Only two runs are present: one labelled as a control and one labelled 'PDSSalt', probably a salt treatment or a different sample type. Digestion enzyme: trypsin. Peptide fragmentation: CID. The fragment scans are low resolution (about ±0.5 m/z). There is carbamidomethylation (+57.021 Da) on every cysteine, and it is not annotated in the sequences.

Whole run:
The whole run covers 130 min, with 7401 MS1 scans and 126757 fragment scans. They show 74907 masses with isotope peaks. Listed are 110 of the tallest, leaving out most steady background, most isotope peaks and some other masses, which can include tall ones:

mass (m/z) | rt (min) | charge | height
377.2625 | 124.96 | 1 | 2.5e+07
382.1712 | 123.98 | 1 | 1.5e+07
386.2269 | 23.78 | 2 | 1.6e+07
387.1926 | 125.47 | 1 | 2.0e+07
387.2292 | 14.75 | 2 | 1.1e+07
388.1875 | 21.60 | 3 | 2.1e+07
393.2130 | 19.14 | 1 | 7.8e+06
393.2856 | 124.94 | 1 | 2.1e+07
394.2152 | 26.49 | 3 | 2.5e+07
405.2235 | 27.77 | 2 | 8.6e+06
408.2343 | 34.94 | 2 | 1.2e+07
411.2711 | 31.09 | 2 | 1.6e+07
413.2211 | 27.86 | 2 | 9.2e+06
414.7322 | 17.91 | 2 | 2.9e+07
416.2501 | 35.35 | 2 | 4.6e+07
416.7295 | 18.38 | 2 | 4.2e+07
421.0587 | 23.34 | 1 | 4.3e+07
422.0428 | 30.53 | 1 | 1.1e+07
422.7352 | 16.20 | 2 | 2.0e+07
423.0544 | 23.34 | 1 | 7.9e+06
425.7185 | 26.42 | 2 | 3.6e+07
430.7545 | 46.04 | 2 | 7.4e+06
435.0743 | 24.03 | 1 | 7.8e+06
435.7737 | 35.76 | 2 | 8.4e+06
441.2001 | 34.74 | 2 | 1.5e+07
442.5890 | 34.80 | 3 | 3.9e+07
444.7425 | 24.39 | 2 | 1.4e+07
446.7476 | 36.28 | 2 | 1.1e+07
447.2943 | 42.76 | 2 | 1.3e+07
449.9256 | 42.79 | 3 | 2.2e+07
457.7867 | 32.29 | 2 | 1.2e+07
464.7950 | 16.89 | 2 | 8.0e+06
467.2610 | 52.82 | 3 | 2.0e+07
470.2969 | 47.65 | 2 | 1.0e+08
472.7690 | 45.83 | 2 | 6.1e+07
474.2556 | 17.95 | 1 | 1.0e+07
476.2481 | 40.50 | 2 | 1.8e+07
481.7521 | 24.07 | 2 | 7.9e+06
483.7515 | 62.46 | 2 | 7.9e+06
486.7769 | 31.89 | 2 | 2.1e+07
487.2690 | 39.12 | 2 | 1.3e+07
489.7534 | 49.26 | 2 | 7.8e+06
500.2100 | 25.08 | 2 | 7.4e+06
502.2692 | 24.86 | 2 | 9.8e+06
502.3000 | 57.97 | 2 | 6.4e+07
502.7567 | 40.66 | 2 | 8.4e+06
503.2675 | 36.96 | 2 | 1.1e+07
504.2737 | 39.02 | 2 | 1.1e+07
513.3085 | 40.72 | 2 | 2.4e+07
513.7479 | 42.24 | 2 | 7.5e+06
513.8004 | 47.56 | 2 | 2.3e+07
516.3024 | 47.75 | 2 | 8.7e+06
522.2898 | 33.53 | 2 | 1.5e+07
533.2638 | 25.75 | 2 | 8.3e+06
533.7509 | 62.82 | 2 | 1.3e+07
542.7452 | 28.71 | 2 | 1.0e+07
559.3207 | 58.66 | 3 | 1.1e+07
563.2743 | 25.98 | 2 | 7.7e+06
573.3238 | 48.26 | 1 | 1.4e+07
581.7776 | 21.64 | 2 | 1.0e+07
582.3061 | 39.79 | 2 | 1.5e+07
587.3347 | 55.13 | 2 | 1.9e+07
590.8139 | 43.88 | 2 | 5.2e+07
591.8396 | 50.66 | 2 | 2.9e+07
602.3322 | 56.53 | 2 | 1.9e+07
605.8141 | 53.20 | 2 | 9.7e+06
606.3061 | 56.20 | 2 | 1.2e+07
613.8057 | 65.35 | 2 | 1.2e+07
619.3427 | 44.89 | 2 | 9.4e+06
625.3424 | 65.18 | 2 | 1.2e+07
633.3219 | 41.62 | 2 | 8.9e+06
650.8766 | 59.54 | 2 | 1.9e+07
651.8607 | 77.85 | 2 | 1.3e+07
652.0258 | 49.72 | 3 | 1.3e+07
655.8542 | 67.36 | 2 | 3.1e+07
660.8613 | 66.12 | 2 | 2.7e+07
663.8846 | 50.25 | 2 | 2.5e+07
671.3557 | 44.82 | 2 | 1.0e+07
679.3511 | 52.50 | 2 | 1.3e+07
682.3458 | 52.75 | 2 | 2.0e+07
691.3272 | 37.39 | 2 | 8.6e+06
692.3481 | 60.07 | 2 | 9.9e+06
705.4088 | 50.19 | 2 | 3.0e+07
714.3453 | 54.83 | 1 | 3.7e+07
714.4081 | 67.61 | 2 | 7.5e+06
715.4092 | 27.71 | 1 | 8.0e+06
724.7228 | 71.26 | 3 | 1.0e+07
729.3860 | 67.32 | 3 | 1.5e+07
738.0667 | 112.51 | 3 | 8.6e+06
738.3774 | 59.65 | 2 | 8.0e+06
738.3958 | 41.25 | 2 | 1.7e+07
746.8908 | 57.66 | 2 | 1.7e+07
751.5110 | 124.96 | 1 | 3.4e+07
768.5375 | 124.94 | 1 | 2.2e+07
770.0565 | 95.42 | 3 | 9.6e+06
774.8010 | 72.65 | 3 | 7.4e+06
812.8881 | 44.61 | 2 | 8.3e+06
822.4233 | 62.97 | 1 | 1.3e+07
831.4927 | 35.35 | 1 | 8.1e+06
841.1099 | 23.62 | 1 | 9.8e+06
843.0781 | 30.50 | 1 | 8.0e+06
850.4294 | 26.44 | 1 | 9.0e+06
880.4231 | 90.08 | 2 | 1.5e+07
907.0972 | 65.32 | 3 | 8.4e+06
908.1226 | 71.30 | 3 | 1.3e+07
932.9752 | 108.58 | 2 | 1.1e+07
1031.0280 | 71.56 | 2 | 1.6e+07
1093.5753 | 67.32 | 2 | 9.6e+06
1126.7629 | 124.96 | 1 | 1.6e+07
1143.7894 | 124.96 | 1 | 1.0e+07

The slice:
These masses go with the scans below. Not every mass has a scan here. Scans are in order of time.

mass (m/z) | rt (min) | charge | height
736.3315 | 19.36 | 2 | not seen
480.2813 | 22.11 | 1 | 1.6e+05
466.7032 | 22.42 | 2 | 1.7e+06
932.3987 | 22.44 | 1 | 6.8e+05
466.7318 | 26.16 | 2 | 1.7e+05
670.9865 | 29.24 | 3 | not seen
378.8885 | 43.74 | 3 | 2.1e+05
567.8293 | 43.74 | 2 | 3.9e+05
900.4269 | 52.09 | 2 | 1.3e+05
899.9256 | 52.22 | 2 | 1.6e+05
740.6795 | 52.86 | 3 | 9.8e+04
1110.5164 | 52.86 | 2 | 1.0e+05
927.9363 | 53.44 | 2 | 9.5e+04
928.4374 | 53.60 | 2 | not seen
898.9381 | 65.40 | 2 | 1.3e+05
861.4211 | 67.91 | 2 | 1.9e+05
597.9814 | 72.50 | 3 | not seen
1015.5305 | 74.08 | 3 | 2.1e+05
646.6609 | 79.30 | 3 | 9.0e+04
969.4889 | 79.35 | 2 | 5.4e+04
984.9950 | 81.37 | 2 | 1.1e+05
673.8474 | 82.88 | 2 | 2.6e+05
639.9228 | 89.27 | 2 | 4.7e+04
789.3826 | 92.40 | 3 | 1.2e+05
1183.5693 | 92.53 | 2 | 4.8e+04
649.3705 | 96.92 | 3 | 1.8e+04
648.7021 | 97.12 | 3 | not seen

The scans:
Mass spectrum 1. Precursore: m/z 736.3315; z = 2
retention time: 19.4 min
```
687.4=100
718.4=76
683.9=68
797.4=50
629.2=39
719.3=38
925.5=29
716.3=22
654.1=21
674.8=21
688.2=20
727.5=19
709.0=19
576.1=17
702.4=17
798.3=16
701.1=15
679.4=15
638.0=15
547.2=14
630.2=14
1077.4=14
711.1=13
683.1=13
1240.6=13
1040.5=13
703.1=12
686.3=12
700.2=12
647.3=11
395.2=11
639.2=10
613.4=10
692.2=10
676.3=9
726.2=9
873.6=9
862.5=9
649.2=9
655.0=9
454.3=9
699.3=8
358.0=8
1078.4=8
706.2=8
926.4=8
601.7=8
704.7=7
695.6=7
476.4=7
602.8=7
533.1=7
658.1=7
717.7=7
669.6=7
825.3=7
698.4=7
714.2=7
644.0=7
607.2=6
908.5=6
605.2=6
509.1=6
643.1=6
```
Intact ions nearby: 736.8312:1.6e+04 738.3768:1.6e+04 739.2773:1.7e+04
Annotation:
395.2 y3 +YGR
629.2 y5 +PH
700.2 y6 +A
797.4 y7 +P
925.5 y8 +Q
1040.5 y9 +D
547.2 b5
1077.4 b10
1240.6 b11 +Y
908.5 y8-NH3
683.9 y12-H2O(2+)
658.1 b6-NH3
825.3 b8-H2O
727.5 precursor-H2O(2+)
630.2 y5 13C
798.3 y7 13C
926.4 y8 13C
1078.4 b10 13C
Matches:
#1 STQDDQPAPHYGR (very strong)

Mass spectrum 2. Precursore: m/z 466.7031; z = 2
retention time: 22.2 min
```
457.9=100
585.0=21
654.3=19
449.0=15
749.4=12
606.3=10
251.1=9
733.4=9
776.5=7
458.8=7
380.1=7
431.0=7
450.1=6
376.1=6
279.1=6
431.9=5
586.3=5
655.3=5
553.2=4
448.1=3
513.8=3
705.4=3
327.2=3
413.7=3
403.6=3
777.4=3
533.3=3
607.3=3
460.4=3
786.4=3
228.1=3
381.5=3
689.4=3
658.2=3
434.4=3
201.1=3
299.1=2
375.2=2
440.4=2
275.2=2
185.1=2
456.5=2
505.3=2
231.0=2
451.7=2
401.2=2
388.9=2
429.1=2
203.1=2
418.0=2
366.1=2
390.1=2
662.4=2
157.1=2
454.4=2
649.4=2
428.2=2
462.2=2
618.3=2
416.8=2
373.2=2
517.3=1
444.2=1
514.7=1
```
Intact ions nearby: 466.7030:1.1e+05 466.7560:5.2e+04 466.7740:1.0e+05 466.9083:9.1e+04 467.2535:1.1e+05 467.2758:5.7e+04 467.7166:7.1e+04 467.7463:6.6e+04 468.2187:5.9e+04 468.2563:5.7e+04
Annotation:
275.2 y2 +QK
553.2 y4 +YD
654.3 y5 +T
279.1 b2 +DY
380.1 b3 +T
658.2 b5 +YD
786.4 b6 +Q
251.1 a2
457.9 precursor-H2O(2+)
655.3 y5 13C
Matches:
#1 DYTYDQK (strong)

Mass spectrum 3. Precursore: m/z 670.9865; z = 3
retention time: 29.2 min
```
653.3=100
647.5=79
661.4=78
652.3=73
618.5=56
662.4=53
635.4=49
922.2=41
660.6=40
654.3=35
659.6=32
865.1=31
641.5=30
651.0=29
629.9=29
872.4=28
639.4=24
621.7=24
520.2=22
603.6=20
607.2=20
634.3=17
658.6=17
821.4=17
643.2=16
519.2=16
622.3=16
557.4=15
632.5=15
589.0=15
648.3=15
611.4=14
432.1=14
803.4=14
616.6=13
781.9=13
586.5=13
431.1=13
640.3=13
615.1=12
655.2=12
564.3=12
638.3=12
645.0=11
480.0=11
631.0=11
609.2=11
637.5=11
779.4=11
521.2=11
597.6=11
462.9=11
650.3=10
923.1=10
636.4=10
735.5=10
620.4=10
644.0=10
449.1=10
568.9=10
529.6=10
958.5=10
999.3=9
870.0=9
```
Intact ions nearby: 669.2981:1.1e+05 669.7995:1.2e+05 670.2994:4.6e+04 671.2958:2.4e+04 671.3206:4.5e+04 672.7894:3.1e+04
Annotation:
449.1 y4
564.3 y5 +D
821.4 y8 +SGI
958.5 y9 +H
529.6 y10(2+) +V
586.5 y11(2+) +N
865.1 y17(2+)
922.2 y18(2+) +N
647.5 y19(3+) +P
639.4 b13(2+)
781.9 b16(2+) +GID
652.3 b7-H2O
Matches:
#1 APNGDNTVANVHSGIDSTNK (very strong)

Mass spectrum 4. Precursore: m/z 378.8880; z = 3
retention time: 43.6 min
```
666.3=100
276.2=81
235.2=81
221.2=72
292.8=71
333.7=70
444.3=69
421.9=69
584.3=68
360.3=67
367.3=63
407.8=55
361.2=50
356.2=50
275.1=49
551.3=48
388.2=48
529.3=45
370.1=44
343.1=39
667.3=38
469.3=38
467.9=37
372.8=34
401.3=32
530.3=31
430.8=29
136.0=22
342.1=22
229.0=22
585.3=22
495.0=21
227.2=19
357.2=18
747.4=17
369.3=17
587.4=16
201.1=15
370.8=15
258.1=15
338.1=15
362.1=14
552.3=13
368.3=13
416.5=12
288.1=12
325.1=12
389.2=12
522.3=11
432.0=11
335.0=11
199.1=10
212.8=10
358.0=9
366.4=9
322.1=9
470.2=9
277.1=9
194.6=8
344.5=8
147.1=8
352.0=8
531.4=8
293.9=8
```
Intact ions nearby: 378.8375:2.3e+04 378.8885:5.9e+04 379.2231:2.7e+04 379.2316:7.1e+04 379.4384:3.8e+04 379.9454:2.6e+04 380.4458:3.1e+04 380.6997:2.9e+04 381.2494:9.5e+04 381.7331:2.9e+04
Annotation:
147.1 y1 +K
275.1 y2 +Q
388.2 y3 +I
194.6 y3(2+)
551.3 y4 +Y
276.2 y4(2+)
666.3 y5 +D
333.7 y5(2+)
356.2 b3 +KNL
469.3 b4 +I
235.2 b4(2+)
584.3 b5 +D
292.8 b5(2+)
747.4 b6 +Y
430.8 b7(2+) +I
258.1 y2-NH3
495.0 b8(2+) or y8-H2O(2+)
372.8 precursor-H2O(3+)
136.0 imm Y
389.2 y3 13C
470.2 b4 13C
552.3 y4 13C
585.3 b5 13C
667.3 y5 13C
Matches:
#1 KNLIDYIQK (very strong)

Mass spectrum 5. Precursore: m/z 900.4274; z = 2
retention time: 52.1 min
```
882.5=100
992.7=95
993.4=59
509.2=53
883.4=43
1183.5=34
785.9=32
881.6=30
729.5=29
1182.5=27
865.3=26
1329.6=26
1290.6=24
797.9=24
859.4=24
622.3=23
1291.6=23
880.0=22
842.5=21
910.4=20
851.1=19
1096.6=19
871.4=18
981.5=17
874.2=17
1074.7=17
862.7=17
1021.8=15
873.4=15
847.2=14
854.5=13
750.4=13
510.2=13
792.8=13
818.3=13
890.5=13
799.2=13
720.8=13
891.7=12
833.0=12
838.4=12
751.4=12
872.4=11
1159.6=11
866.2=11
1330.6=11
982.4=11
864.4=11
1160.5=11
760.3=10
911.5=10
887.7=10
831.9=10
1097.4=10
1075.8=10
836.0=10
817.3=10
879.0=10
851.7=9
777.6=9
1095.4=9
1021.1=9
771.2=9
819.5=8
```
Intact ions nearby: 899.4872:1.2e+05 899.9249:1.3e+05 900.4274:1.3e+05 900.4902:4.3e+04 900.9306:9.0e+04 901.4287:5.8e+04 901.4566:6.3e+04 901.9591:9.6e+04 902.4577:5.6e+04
Annotation:
509.2 y4
622.3 y5 +I
750.4 y7 +GA
910.4 y8 +C
981.5 y9 +A
1095.4 y10 +N
1182.5 y11 +S
1329.6 y12 +F
729.5 y13(2+) +Q
785.9 y14(2+) +L
818.3 b7
1290.6 b12
871.4 b8-H2O
1159.6 b11-H2O
510.2 y4 13C
911.5 y8 13C
982.4 y9 13C
1291.6 b12 13C
1330.6 y12 13C
Matches:
#1 EVLQFSNACGAICTTK picked at isotope +1 (very strong)

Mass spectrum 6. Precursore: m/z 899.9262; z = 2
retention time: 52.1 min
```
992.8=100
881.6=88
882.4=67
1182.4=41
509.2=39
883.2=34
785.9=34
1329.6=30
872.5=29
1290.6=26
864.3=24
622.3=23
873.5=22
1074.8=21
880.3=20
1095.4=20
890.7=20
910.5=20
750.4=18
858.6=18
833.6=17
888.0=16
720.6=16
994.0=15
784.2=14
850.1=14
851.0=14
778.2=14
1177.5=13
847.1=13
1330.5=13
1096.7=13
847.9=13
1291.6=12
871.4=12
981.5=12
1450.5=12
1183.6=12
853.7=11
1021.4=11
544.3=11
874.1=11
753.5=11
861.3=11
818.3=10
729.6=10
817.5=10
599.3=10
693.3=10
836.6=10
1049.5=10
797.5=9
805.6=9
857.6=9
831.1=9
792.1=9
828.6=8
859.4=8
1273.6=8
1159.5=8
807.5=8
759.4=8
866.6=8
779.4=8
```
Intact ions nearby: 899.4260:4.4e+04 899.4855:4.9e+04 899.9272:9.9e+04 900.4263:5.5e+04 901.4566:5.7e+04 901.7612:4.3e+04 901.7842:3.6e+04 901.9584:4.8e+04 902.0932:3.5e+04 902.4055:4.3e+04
Annotation:
509.2 y4
622.3 y5 +I
693.3 y6 +A
750.4 y7 +G
910.5 y8 +C
981.5 y9 +A
1095.4 y10 +N
1182.4 y11 +S
1329.6 y12 +F
785.9 y14(2+) +LQ
818.3 b7
1049.5 b9 +AC
1177.5 b11 +GA
1290.6 b12 +I
599.3 b5-H2O
871.4 b8-H2O
1159.5 b11-H2O
1273.6 b12-NH3
1021.4 a9
1183.6 y11 13C
1291.6 b12 13C
1330.5 y12 13C
Matches:
#1 EVLQFSNACGAICTTK (very strong)

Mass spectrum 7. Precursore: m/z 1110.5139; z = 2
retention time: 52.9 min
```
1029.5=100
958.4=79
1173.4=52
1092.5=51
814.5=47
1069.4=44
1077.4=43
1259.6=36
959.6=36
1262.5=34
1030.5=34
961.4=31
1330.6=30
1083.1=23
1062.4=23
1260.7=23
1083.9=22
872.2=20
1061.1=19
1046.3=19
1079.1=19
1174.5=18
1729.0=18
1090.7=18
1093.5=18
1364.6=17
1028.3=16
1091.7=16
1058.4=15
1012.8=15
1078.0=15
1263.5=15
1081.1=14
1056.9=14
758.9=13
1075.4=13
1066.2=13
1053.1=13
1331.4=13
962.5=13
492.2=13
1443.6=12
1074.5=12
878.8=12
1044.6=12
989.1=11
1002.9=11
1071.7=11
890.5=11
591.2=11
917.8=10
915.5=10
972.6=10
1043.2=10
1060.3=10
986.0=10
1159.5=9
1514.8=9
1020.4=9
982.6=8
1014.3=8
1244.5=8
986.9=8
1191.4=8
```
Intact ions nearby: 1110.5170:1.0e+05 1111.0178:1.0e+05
Annotation:
492.2 y4
591.2 y5 +V
958.4 y9
1029.5 y10 +A
1259.6 y12 +TE
1330.6 y13 +A
814.5 y16(2+) +PSL
915.5 y18(2+) +SD
1046.3 y21(2+) +SSS
961.4 b10
1062.4 b11 +T
1191.4 b12 +E
1262.5 b13 +A
1173.4 b12-H2O
1244.5 b13-H2O
872.2 y17(2+) or b9-H2O
959.6 y9 13C
962.5 b10 13C
1030.5 y10 13C
1174.5 b12-H2O 13C
1260.7 y12 13C
1263.5 b13 13C
1331.4 y13 13C
Matches:
#1 [+42.0106]-SSSSSDPSLATEAPQAAVTSER (very strong)

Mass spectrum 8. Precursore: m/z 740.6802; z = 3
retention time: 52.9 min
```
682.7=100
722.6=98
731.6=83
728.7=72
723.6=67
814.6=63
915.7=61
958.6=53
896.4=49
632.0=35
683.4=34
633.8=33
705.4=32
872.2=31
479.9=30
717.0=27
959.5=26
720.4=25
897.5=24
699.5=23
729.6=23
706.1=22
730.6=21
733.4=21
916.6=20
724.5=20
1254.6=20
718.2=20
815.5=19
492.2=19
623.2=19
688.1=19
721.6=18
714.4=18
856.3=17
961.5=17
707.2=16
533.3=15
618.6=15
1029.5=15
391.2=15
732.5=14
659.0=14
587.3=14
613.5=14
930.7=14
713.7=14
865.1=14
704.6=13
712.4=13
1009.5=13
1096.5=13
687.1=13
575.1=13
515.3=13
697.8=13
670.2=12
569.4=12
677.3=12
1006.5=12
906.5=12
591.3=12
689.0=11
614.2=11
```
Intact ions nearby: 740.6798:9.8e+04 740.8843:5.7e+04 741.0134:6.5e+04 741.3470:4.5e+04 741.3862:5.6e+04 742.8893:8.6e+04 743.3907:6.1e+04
Same neutral mass as scan 7, in a different charge state and at about the same time. Shared peaks include that scan's b10, y4, y5, y9, y10 and y16(2+).
Annotation:
492.2 y4
591.3 y5 +V
733.4 y7 +AA
958.6 y9 +PQ
479.9 y9(2+)
1029.5 y10 +A
515.3 y10(2+)
722.6 y14(2+)
814.6 y16(2+) +PS
872.2 y17(2+) +D
961.5 b10
632.0 b13(2+) +TEA
865.1 b18(2+)
391.2 y3 or b4
906.5 b19-H2O(2+) or y18-H2O(2+)
915.7 y18(2+) or b19(2+)
959.5 y9 13C
Matches:
#1 [+42.0106]-SSSSSDPSLATEAPQAAVTSER (strong)

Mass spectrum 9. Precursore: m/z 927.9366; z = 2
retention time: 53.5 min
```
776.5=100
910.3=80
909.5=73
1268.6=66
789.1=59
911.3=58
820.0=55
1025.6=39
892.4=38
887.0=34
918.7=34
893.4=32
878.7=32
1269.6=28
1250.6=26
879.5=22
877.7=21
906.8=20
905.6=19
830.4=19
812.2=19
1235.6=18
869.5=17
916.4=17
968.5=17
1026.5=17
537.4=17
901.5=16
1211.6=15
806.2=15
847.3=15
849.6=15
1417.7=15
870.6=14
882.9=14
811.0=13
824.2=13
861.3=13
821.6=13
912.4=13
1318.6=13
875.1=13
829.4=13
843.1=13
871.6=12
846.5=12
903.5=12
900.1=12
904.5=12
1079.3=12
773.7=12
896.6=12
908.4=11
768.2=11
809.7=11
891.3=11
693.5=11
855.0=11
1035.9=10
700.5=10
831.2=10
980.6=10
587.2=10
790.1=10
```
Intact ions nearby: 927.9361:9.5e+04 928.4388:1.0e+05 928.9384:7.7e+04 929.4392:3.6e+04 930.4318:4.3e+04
Annotation:
537.4 y4
700.5 y5 +Y
968.5 y9
1025.6 y10 +G
1211.6 y11 +W
1268.6 y12 +G
776.5 y15(2+) +PSV
820.0 y16(2+) +S
587.2 b6
830.4 b8 +GW
1318.6 b14
1417.7 b15 +V
812.2 b8-H2O
918.7 precursor-H2O(2+)
831.2 b8 13C
1026.5 y10 13C
1269.6 y12 13C
Matches:
#1 SESPSVGWGGPGGYVYQK (very strong)

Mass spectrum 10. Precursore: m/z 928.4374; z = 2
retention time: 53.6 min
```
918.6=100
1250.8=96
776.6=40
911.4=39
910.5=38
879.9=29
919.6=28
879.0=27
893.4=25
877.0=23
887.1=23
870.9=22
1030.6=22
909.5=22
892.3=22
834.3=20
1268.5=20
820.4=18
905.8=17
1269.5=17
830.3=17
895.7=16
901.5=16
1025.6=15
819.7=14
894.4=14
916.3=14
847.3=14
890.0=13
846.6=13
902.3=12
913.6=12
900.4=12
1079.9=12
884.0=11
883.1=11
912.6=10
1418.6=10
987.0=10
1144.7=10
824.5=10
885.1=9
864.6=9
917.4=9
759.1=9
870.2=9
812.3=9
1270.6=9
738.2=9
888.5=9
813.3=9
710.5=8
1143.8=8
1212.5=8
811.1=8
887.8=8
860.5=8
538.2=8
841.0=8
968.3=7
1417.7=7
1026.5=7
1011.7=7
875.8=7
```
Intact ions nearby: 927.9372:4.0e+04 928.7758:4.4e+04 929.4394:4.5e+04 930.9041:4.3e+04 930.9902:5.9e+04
Annotation:
911.4 y8
968.3 y9 +G
1025.6 y10 +G
1268.5 y12 +GW
776.6 y15(2+) +PSV
830.3 b8
1417.7 b15
893.4 y8-H2O
811.1 y16-H2O(2+)
812.3 b8-H2O
916.3 a10
918.6 precursor-H2O(2+)
1026.5 y10 13C
1269.5 y12 13C
Matches:
#1 SESPSVGWGGPGGYVYQK picked at isotope +1 (strong)

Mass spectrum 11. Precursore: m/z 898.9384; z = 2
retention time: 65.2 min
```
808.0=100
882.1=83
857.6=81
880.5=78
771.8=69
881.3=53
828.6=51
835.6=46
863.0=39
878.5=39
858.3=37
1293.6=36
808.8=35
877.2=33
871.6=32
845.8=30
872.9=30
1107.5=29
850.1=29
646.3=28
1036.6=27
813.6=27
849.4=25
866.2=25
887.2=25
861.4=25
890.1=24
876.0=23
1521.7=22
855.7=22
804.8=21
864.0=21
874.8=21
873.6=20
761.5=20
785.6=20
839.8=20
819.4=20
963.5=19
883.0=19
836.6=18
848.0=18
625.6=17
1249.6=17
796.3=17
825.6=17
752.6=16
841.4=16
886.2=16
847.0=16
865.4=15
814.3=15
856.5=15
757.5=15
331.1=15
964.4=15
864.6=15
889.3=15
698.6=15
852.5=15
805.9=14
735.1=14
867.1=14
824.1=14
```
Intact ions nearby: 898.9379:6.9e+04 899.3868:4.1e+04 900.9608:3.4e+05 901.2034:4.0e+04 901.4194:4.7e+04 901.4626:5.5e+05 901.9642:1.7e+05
Annotation:
331.1 y3 +PSK
646.3 y6 +LSD
873.6 y8 +QV
1036.6 y9 +Y
1107.5 y10 +A
1293.6 y12 +GE
1521.7 y14 +DL
825.6 y15(2+) +Q
761.5 y14(2+) or b7
890.1 precursor-H2O(2+)
Matches:
#1 FQDLGEAYQVLSDPSK (strong)

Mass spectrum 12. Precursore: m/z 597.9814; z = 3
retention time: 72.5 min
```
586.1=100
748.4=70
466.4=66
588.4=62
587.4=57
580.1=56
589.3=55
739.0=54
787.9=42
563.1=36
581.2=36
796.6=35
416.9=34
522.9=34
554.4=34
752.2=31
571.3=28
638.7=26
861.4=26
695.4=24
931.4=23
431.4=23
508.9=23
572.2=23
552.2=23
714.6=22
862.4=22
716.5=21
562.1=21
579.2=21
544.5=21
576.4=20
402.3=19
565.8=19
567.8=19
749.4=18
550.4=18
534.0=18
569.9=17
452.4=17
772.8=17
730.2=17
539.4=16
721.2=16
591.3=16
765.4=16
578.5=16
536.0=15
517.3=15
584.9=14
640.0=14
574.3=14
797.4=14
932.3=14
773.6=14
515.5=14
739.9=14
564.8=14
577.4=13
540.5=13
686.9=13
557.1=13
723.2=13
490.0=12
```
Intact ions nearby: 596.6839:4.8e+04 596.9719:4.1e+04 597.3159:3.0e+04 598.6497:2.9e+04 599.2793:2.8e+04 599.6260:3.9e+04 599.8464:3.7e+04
Annotation:
748.4 y6
861.4 y7 +I
431.4 y7(2+)
591.3 b5
416.9 b7(2+) +LQ
931.4 b8 +V
466.4 b8(2+)
522.9 b9(2+) +I
587.4 b10(2+) +E
716.5 b12(2+) +EE
772.8 b13(2+) +L
749.4 y6 13C
932.3 b8 13C
Matches:
#1 CPPHVLQVIEEELTK (very strong)

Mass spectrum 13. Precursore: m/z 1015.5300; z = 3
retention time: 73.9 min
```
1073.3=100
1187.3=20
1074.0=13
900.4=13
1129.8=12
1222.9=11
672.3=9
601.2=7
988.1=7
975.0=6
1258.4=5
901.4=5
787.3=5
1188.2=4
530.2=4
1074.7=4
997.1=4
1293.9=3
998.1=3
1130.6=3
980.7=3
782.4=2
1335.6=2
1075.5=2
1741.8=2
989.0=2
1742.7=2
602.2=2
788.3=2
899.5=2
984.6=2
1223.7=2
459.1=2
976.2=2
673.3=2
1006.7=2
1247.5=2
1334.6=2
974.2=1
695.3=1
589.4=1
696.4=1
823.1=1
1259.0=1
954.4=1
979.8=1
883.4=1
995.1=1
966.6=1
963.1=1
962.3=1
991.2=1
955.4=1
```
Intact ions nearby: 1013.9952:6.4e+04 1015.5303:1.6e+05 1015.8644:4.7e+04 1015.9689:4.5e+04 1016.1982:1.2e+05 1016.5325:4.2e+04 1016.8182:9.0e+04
Annotation:
975.0 y20(2+)
1073.3 y22(2+) +PV
1129.8 y23(2+) +I
1187.3 y24(2+) +D
1222.9 y25(2+) +A
1258.4 y26(2+) +A
1293.9 y27(2+) +A
530.2 b5
601.2 b6 +A
672.3 b7 +A
787.3 b8 +D
900.4 b9 +I
602.2 b6 13C
673.3 b7 13C
788.3 b8 13C
901.4 b9 13C
Matches:
#1 [+42.0106]-STEVAAADIPVPQVEVAADAAVDTPAAKPAK (strong)

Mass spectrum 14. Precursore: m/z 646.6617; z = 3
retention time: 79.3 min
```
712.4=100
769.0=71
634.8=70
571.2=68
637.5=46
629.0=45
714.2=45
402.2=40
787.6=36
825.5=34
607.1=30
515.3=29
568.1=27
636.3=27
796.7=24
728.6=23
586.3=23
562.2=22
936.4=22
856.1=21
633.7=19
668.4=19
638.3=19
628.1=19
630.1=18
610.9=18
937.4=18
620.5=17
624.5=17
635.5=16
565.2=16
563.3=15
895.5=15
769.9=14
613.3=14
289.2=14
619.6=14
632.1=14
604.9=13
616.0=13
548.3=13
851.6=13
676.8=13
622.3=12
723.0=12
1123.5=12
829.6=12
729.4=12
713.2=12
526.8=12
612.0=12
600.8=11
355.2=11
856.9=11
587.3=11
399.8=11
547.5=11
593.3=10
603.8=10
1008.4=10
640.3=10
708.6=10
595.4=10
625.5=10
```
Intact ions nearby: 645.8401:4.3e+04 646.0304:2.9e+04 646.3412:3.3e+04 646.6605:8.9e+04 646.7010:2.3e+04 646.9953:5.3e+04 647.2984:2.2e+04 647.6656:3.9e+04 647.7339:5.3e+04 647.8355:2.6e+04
Annotation:
289.2 y2 +NR
402.2 y3 +L
515.3 y4 +L
586.3 y5 +A
593.3 y11(2+)
723.0 y14(2+) +GSD
638.3 b6
526.8 b10(2+)
1123.5 b11 +A
562.2 b11(2+)
676.8 b13(2+) +TQ
712.4 b14(2+) +A
769.0 b15(2+) +L
825.5 b16(2+) +L
603.8 b12-H2O(2+)
587.3 y5 13C
Matches:
#1 FAQFGSDLDAATQALLNR (very strong)

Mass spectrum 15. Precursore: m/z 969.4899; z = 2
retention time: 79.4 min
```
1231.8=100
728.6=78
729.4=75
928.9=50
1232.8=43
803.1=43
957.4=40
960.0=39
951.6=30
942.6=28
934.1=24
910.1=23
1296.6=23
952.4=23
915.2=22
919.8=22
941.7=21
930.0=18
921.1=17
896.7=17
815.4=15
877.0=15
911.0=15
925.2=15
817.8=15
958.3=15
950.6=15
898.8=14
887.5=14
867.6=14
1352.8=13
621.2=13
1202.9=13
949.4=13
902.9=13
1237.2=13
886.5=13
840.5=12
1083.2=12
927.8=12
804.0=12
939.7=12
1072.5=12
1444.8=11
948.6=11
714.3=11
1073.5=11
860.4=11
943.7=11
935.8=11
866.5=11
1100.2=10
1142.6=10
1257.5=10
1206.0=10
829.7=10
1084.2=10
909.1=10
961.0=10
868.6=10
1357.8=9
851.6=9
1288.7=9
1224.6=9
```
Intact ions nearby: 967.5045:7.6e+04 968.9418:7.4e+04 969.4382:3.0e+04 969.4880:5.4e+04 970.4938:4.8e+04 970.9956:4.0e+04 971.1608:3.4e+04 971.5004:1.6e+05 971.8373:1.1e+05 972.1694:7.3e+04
Annotation:
714.3 y6
815.4 y7 +T
886.5 y8 +A
957.4 y9 +A
1072.5 y10 +D
1444.8 y14
860.4 y16(2+) +QF
866.5 b8
1224.6 b12
1352.8 b13 +Q
621.2 b6-NH3
958.3 y9 13C
Matches:
#1 FAQFGSDLDAATQALLNR (strong)

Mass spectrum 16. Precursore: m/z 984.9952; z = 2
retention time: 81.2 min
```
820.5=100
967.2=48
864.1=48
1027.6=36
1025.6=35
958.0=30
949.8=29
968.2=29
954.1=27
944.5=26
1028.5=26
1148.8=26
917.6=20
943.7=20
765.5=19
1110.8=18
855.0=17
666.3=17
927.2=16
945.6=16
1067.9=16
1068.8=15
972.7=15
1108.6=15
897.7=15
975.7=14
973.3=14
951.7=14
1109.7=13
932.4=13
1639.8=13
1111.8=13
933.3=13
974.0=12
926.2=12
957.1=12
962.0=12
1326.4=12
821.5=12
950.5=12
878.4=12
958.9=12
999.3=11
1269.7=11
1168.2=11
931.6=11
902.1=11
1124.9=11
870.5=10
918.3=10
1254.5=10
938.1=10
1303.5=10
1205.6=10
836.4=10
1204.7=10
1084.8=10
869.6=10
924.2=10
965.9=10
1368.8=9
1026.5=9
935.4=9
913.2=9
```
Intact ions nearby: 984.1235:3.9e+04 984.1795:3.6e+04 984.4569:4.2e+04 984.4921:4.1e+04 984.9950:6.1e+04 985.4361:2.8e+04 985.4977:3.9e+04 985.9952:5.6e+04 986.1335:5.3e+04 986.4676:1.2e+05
Annotation:
666.3 y6
765.5 y7 +V
878.4 y8 +I
1025.6 y9 +F
1124.9 y10 +V
1368.8 y12 +DE
1639.8 y15 +PSS
820.5 y15(2+)
864.1 y16(2+) +S
944.5 b9
1204.7 b11 +FI
1303.5 b12 +V
945.6 b9 13C
1026.5 y9 13C
Matches:
#1 ELSPSSDEVFIVTSSLMK (strong)

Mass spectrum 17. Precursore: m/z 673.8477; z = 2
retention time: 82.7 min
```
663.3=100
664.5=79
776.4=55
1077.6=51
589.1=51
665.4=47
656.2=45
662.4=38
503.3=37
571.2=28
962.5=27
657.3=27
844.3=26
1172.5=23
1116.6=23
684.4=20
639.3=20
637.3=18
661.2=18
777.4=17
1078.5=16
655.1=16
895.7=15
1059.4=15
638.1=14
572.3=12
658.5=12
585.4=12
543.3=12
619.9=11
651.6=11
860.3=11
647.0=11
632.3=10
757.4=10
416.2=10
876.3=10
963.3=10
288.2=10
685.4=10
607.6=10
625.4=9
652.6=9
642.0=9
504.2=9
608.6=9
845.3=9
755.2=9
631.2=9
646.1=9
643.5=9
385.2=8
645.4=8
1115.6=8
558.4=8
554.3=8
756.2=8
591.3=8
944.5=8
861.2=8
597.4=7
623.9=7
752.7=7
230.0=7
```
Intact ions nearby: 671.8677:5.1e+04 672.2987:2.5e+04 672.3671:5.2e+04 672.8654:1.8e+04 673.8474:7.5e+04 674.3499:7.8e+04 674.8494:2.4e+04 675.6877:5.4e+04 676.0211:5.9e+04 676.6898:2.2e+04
Annotation:
288.2 y2 +LR
416.2 y3 +Q
503.3 y4 +S
663.3 y5 +C
776.4 y6 +L
962.5 y7 +W
1077.6 y8 +D
589.1 y9(2+) +V
385.2 b4
571.2 b5 +W
684.4 b6 +L
844.3 b7 +C
1059.4 b9 +SQ
1172.5 b10 +L
944.5 y7-H2O
554.3 b5-NH3
543.3 a5
645.4 y10(2+) or y5-H2O
664.5 precursor-H2O(2+)
504.2 y4 13C
572.3 b5 13C
685.4 b6 13C
777.4 y6 13C
845.3 b7 13C
963.3 y7 13C
1078.5 y8 13C
Matches:
#1 GLVDWLCSQLR (very strong)

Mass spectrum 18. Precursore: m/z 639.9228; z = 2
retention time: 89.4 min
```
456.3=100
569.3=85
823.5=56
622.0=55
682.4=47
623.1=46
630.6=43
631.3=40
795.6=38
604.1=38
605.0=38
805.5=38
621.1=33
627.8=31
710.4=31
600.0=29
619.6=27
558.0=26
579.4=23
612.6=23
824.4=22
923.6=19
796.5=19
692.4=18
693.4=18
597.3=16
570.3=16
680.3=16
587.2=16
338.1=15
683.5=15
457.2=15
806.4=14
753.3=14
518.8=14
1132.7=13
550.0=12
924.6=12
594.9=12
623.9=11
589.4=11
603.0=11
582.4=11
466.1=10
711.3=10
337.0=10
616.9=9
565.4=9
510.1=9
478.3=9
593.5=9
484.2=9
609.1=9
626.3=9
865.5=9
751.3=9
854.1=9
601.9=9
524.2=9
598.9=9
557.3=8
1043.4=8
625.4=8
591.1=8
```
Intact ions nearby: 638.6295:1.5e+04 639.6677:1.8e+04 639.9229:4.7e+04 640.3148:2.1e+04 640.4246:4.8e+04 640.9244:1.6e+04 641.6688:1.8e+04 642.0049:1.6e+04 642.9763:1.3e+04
Annotation:
456.3 y4
569.3 y5 +L
682.4 y6 +L
795.6 y7 +L
923.6 y8 +Q
484.2 b4
597.3 b5 +L
710.4 b6 +L
823.5 b7 +L
1132.7 b10 +PVL
338.1 b3-H2O
579.4 b5-H2O
692.4 b6-H2O
630.6 precursor-H2O(2+)
457.2 y4 13C
570.3 y5 13C
683.5 y6 13C
711.3 b6 13C
796.5 y7 13C
824.4 b7 13C
924.6 y8 13C
Matches:
#1 ELLQLLLPVLK (very strong)

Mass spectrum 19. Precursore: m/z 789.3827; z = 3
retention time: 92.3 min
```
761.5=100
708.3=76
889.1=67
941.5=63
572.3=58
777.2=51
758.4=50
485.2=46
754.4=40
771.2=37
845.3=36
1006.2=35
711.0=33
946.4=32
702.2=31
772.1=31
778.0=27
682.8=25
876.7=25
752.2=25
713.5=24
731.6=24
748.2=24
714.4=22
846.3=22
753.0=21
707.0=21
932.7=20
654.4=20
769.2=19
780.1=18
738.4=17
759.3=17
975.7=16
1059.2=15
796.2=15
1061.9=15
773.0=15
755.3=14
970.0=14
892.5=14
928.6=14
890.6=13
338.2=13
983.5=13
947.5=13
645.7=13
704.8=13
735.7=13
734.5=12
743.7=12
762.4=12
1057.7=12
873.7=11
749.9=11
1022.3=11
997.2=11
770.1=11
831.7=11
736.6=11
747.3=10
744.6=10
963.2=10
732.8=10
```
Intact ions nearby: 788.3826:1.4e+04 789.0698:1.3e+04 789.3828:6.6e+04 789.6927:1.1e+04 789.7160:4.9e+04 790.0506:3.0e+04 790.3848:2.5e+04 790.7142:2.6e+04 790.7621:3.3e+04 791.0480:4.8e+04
Annotation:
338.2 y2 +YR
485.2 y3 +F
572.3 y4 +S
758.4 y5 +W
845.3 y6 +S
946.4 y7 +T
1022.3 y17(2+)
654.4 b12(2+)
711.0 b13(2+) +L
761.5 b14(2+) +T
941.5 b17(2+) +SWS
1006.2 b18-H2O(2+)
702.2 b7 or b13-H2O(2+)
889.1 b16-H2O(2+) or y14(2+)
846.3 y6 13C
947.5 y7 13C
Matches:
#1 EPPPAPLFEAEELTSWSFYR (very strong)

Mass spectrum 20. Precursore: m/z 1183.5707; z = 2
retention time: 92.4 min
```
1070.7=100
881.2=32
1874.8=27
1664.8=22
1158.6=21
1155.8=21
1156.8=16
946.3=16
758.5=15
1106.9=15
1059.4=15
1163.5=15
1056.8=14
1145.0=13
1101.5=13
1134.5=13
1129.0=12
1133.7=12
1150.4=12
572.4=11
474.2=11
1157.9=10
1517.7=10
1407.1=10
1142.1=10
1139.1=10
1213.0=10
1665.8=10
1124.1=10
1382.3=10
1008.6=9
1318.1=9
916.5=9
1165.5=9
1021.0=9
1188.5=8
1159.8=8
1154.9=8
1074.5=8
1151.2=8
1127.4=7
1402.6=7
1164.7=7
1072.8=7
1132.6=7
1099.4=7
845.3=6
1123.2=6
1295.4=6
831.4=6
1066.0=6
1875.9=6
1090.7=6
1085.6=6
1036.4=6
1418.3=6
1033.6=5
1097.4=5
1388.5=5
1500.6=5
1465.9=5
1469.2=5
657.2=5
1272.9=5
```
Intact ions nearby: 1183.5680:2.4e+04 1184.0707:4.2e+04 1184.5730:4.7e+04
The same neutral mass as scan 19, in a different charge state and at about the same time. The peaks in common include that scan's y4, y5, y6 and y7.
Annotation:
572.4 y4
758.5 y5 +W
845.3 y6 +S
946.3 y7 +T
1059.4 y8 +L
1188.5 y9 +E
1388.5 y11 +AE
1517.7 y12 +E
1664.8 y13 +F
1874.8 y15 +PL
1070.7 y18(2+) +PPA
1500.6 y12-NH3
474.2 b5-H2O
831.4 b8-H2O
1402.6 b13-H2O
1665.8 y13 13C
1875.9 y15 13C
Matches:
#1 EPPPAPLFEAEELTSWSFYR (very strong)

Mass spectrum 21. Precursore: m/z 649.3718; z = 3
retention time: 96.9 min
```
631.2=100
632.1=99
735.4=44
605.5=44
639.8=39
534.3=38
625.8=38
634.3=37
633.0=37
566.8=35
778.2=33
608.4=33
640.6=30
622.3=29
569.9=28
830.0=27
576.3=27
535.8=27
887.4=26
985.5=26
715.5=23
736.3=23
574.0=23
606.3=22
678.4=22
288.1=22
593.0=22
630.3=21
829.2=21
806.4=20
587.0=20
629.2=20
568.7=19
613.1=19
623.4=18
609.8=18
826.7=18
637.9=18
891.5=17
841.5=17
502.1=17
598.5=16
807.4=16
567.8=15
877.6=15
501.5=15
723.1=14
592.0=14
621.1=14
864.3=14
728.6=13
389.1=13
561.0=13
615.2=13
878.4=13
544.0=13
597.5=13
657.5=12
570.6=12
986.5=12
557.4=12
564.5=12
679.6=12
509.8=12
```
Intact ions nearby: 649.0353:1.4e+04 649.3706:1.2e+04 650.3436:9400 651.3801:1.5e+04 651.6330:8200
Annotation:
288.1 y2 +LR
678.4 y6
735.4 y7 +G
806.4 y8 +A
557.4 b6
534.3 b12(2+)
569.9 b13(2+) +A
605.5 b14(2+) +A
634.3 b15(2+) +G
715.5 b16(2+) +Y
829.2 b19(2+) +GIG
877.6 y9 or y19-H2O(2+)
736.3 y7 13C
Matches:
#1 TAAELAVAVAAVAAGYGIGLR picked at isotope +2 (moderate)

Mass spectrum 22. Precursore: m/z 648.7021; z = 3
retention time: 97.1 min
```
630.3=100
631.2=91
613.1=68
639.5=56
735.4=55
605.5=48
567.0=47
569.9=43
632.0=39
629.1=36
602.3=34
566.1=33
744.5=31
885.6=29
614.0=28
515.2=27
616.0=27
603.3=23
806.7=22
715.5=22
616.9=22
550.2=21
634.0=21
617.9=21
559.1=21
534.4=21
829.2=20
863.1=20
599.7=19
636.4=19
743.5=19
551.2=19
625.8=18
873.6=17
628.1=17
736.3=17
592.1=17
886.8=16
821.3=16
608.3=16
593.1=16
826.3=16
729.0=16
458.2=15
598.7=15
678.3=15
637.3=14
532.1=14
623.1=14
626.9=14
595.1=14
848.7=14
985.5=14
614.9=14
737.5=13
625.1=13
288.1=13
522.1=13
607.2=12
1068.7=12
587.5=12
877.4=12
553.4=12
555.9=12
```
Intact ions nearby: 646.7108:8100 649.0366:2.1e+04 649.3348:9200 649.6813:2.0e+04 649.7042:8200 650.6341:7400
Annotation:
288.1 y2 +LR
458.2 y4 +IG
515.2 y5 +G
678.3 y6 +Y
735.4 y7 +G
877.4 y9 +AA
826.3 b9
534.4 b12(2+) +AAV
569.9 b13(2+) +A
605.5 b14(2+) +A
634.0 b15(2+) +G
715.5 b16(2+) +Y
829.2 b19(2+) +GIG
885.6 b20(2+) +L
736.3 y7 13C
Matches:
#1 TAAELAVAVAAVAAGYGIGLR (strong)

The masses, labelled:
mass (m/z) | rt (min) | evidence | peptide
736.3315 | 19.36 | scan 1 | STQDDQPAPHYGR
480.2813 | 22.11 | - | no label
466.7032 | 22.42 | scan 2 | DYTYDQK
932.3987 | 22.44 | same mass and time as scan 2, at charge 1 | DYTYDQK
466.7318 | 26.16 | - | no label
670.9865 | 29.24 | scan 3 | APNGDNTVANVHSGIDSTNK
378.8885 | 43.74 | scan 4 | KNLIDYIQK
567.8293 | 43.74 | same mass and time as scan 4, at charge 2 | KNLIDYIQK
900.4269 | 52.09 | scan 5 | EVLQFSNACGAICTTK picked at isotope +1
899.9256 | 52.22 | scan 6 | EVLQFSNACGAICTTK
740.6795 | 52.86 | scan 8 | [+42.0106]-SSSSSDPSLATEAPQAAVTSER
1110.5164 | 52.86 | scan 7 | [+42.0106]-SSSSSDPSLATEAPQAAVTSER
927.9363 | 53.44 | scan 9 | SESPSVGWGGPGGYVYQK
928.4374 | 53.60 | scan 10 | SESPSVGWGGPGGYVYQK picked at isotope +1
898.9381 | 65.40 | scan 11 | FQDLGEAYQVLSDPSK
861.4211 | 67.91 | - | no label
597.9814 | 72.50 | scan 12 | CPPHVLQVIEEELTK
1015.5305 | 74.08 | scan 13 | [+42.0106]-STEVAAADIPVPQVEVAADAAVDTPAAKPAK
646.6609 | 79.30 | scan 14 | FAQFGSDLDAATQALLNR
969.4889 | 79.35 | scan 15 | FAQFGSDLDAATQALLNR
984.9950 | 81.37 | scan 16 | ELSPSSDEVFIVTSSLMK
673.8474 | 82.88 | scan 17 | GLVDWLCSQLR
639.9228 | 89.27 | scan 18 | ELLQLLLPVLK
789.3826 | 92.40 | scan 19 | EPPPAPLFEAEELTSWSFYR
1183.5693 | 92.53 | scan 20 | EPPPAPLFEAEELTSWSFYR
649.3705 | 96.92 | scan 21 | TAAELAVAVAAVAAGYGIGLR picked at isotope +2 (uncertain)
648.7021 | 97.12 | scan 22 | TAAELAVAVAAVAAGYGIGLR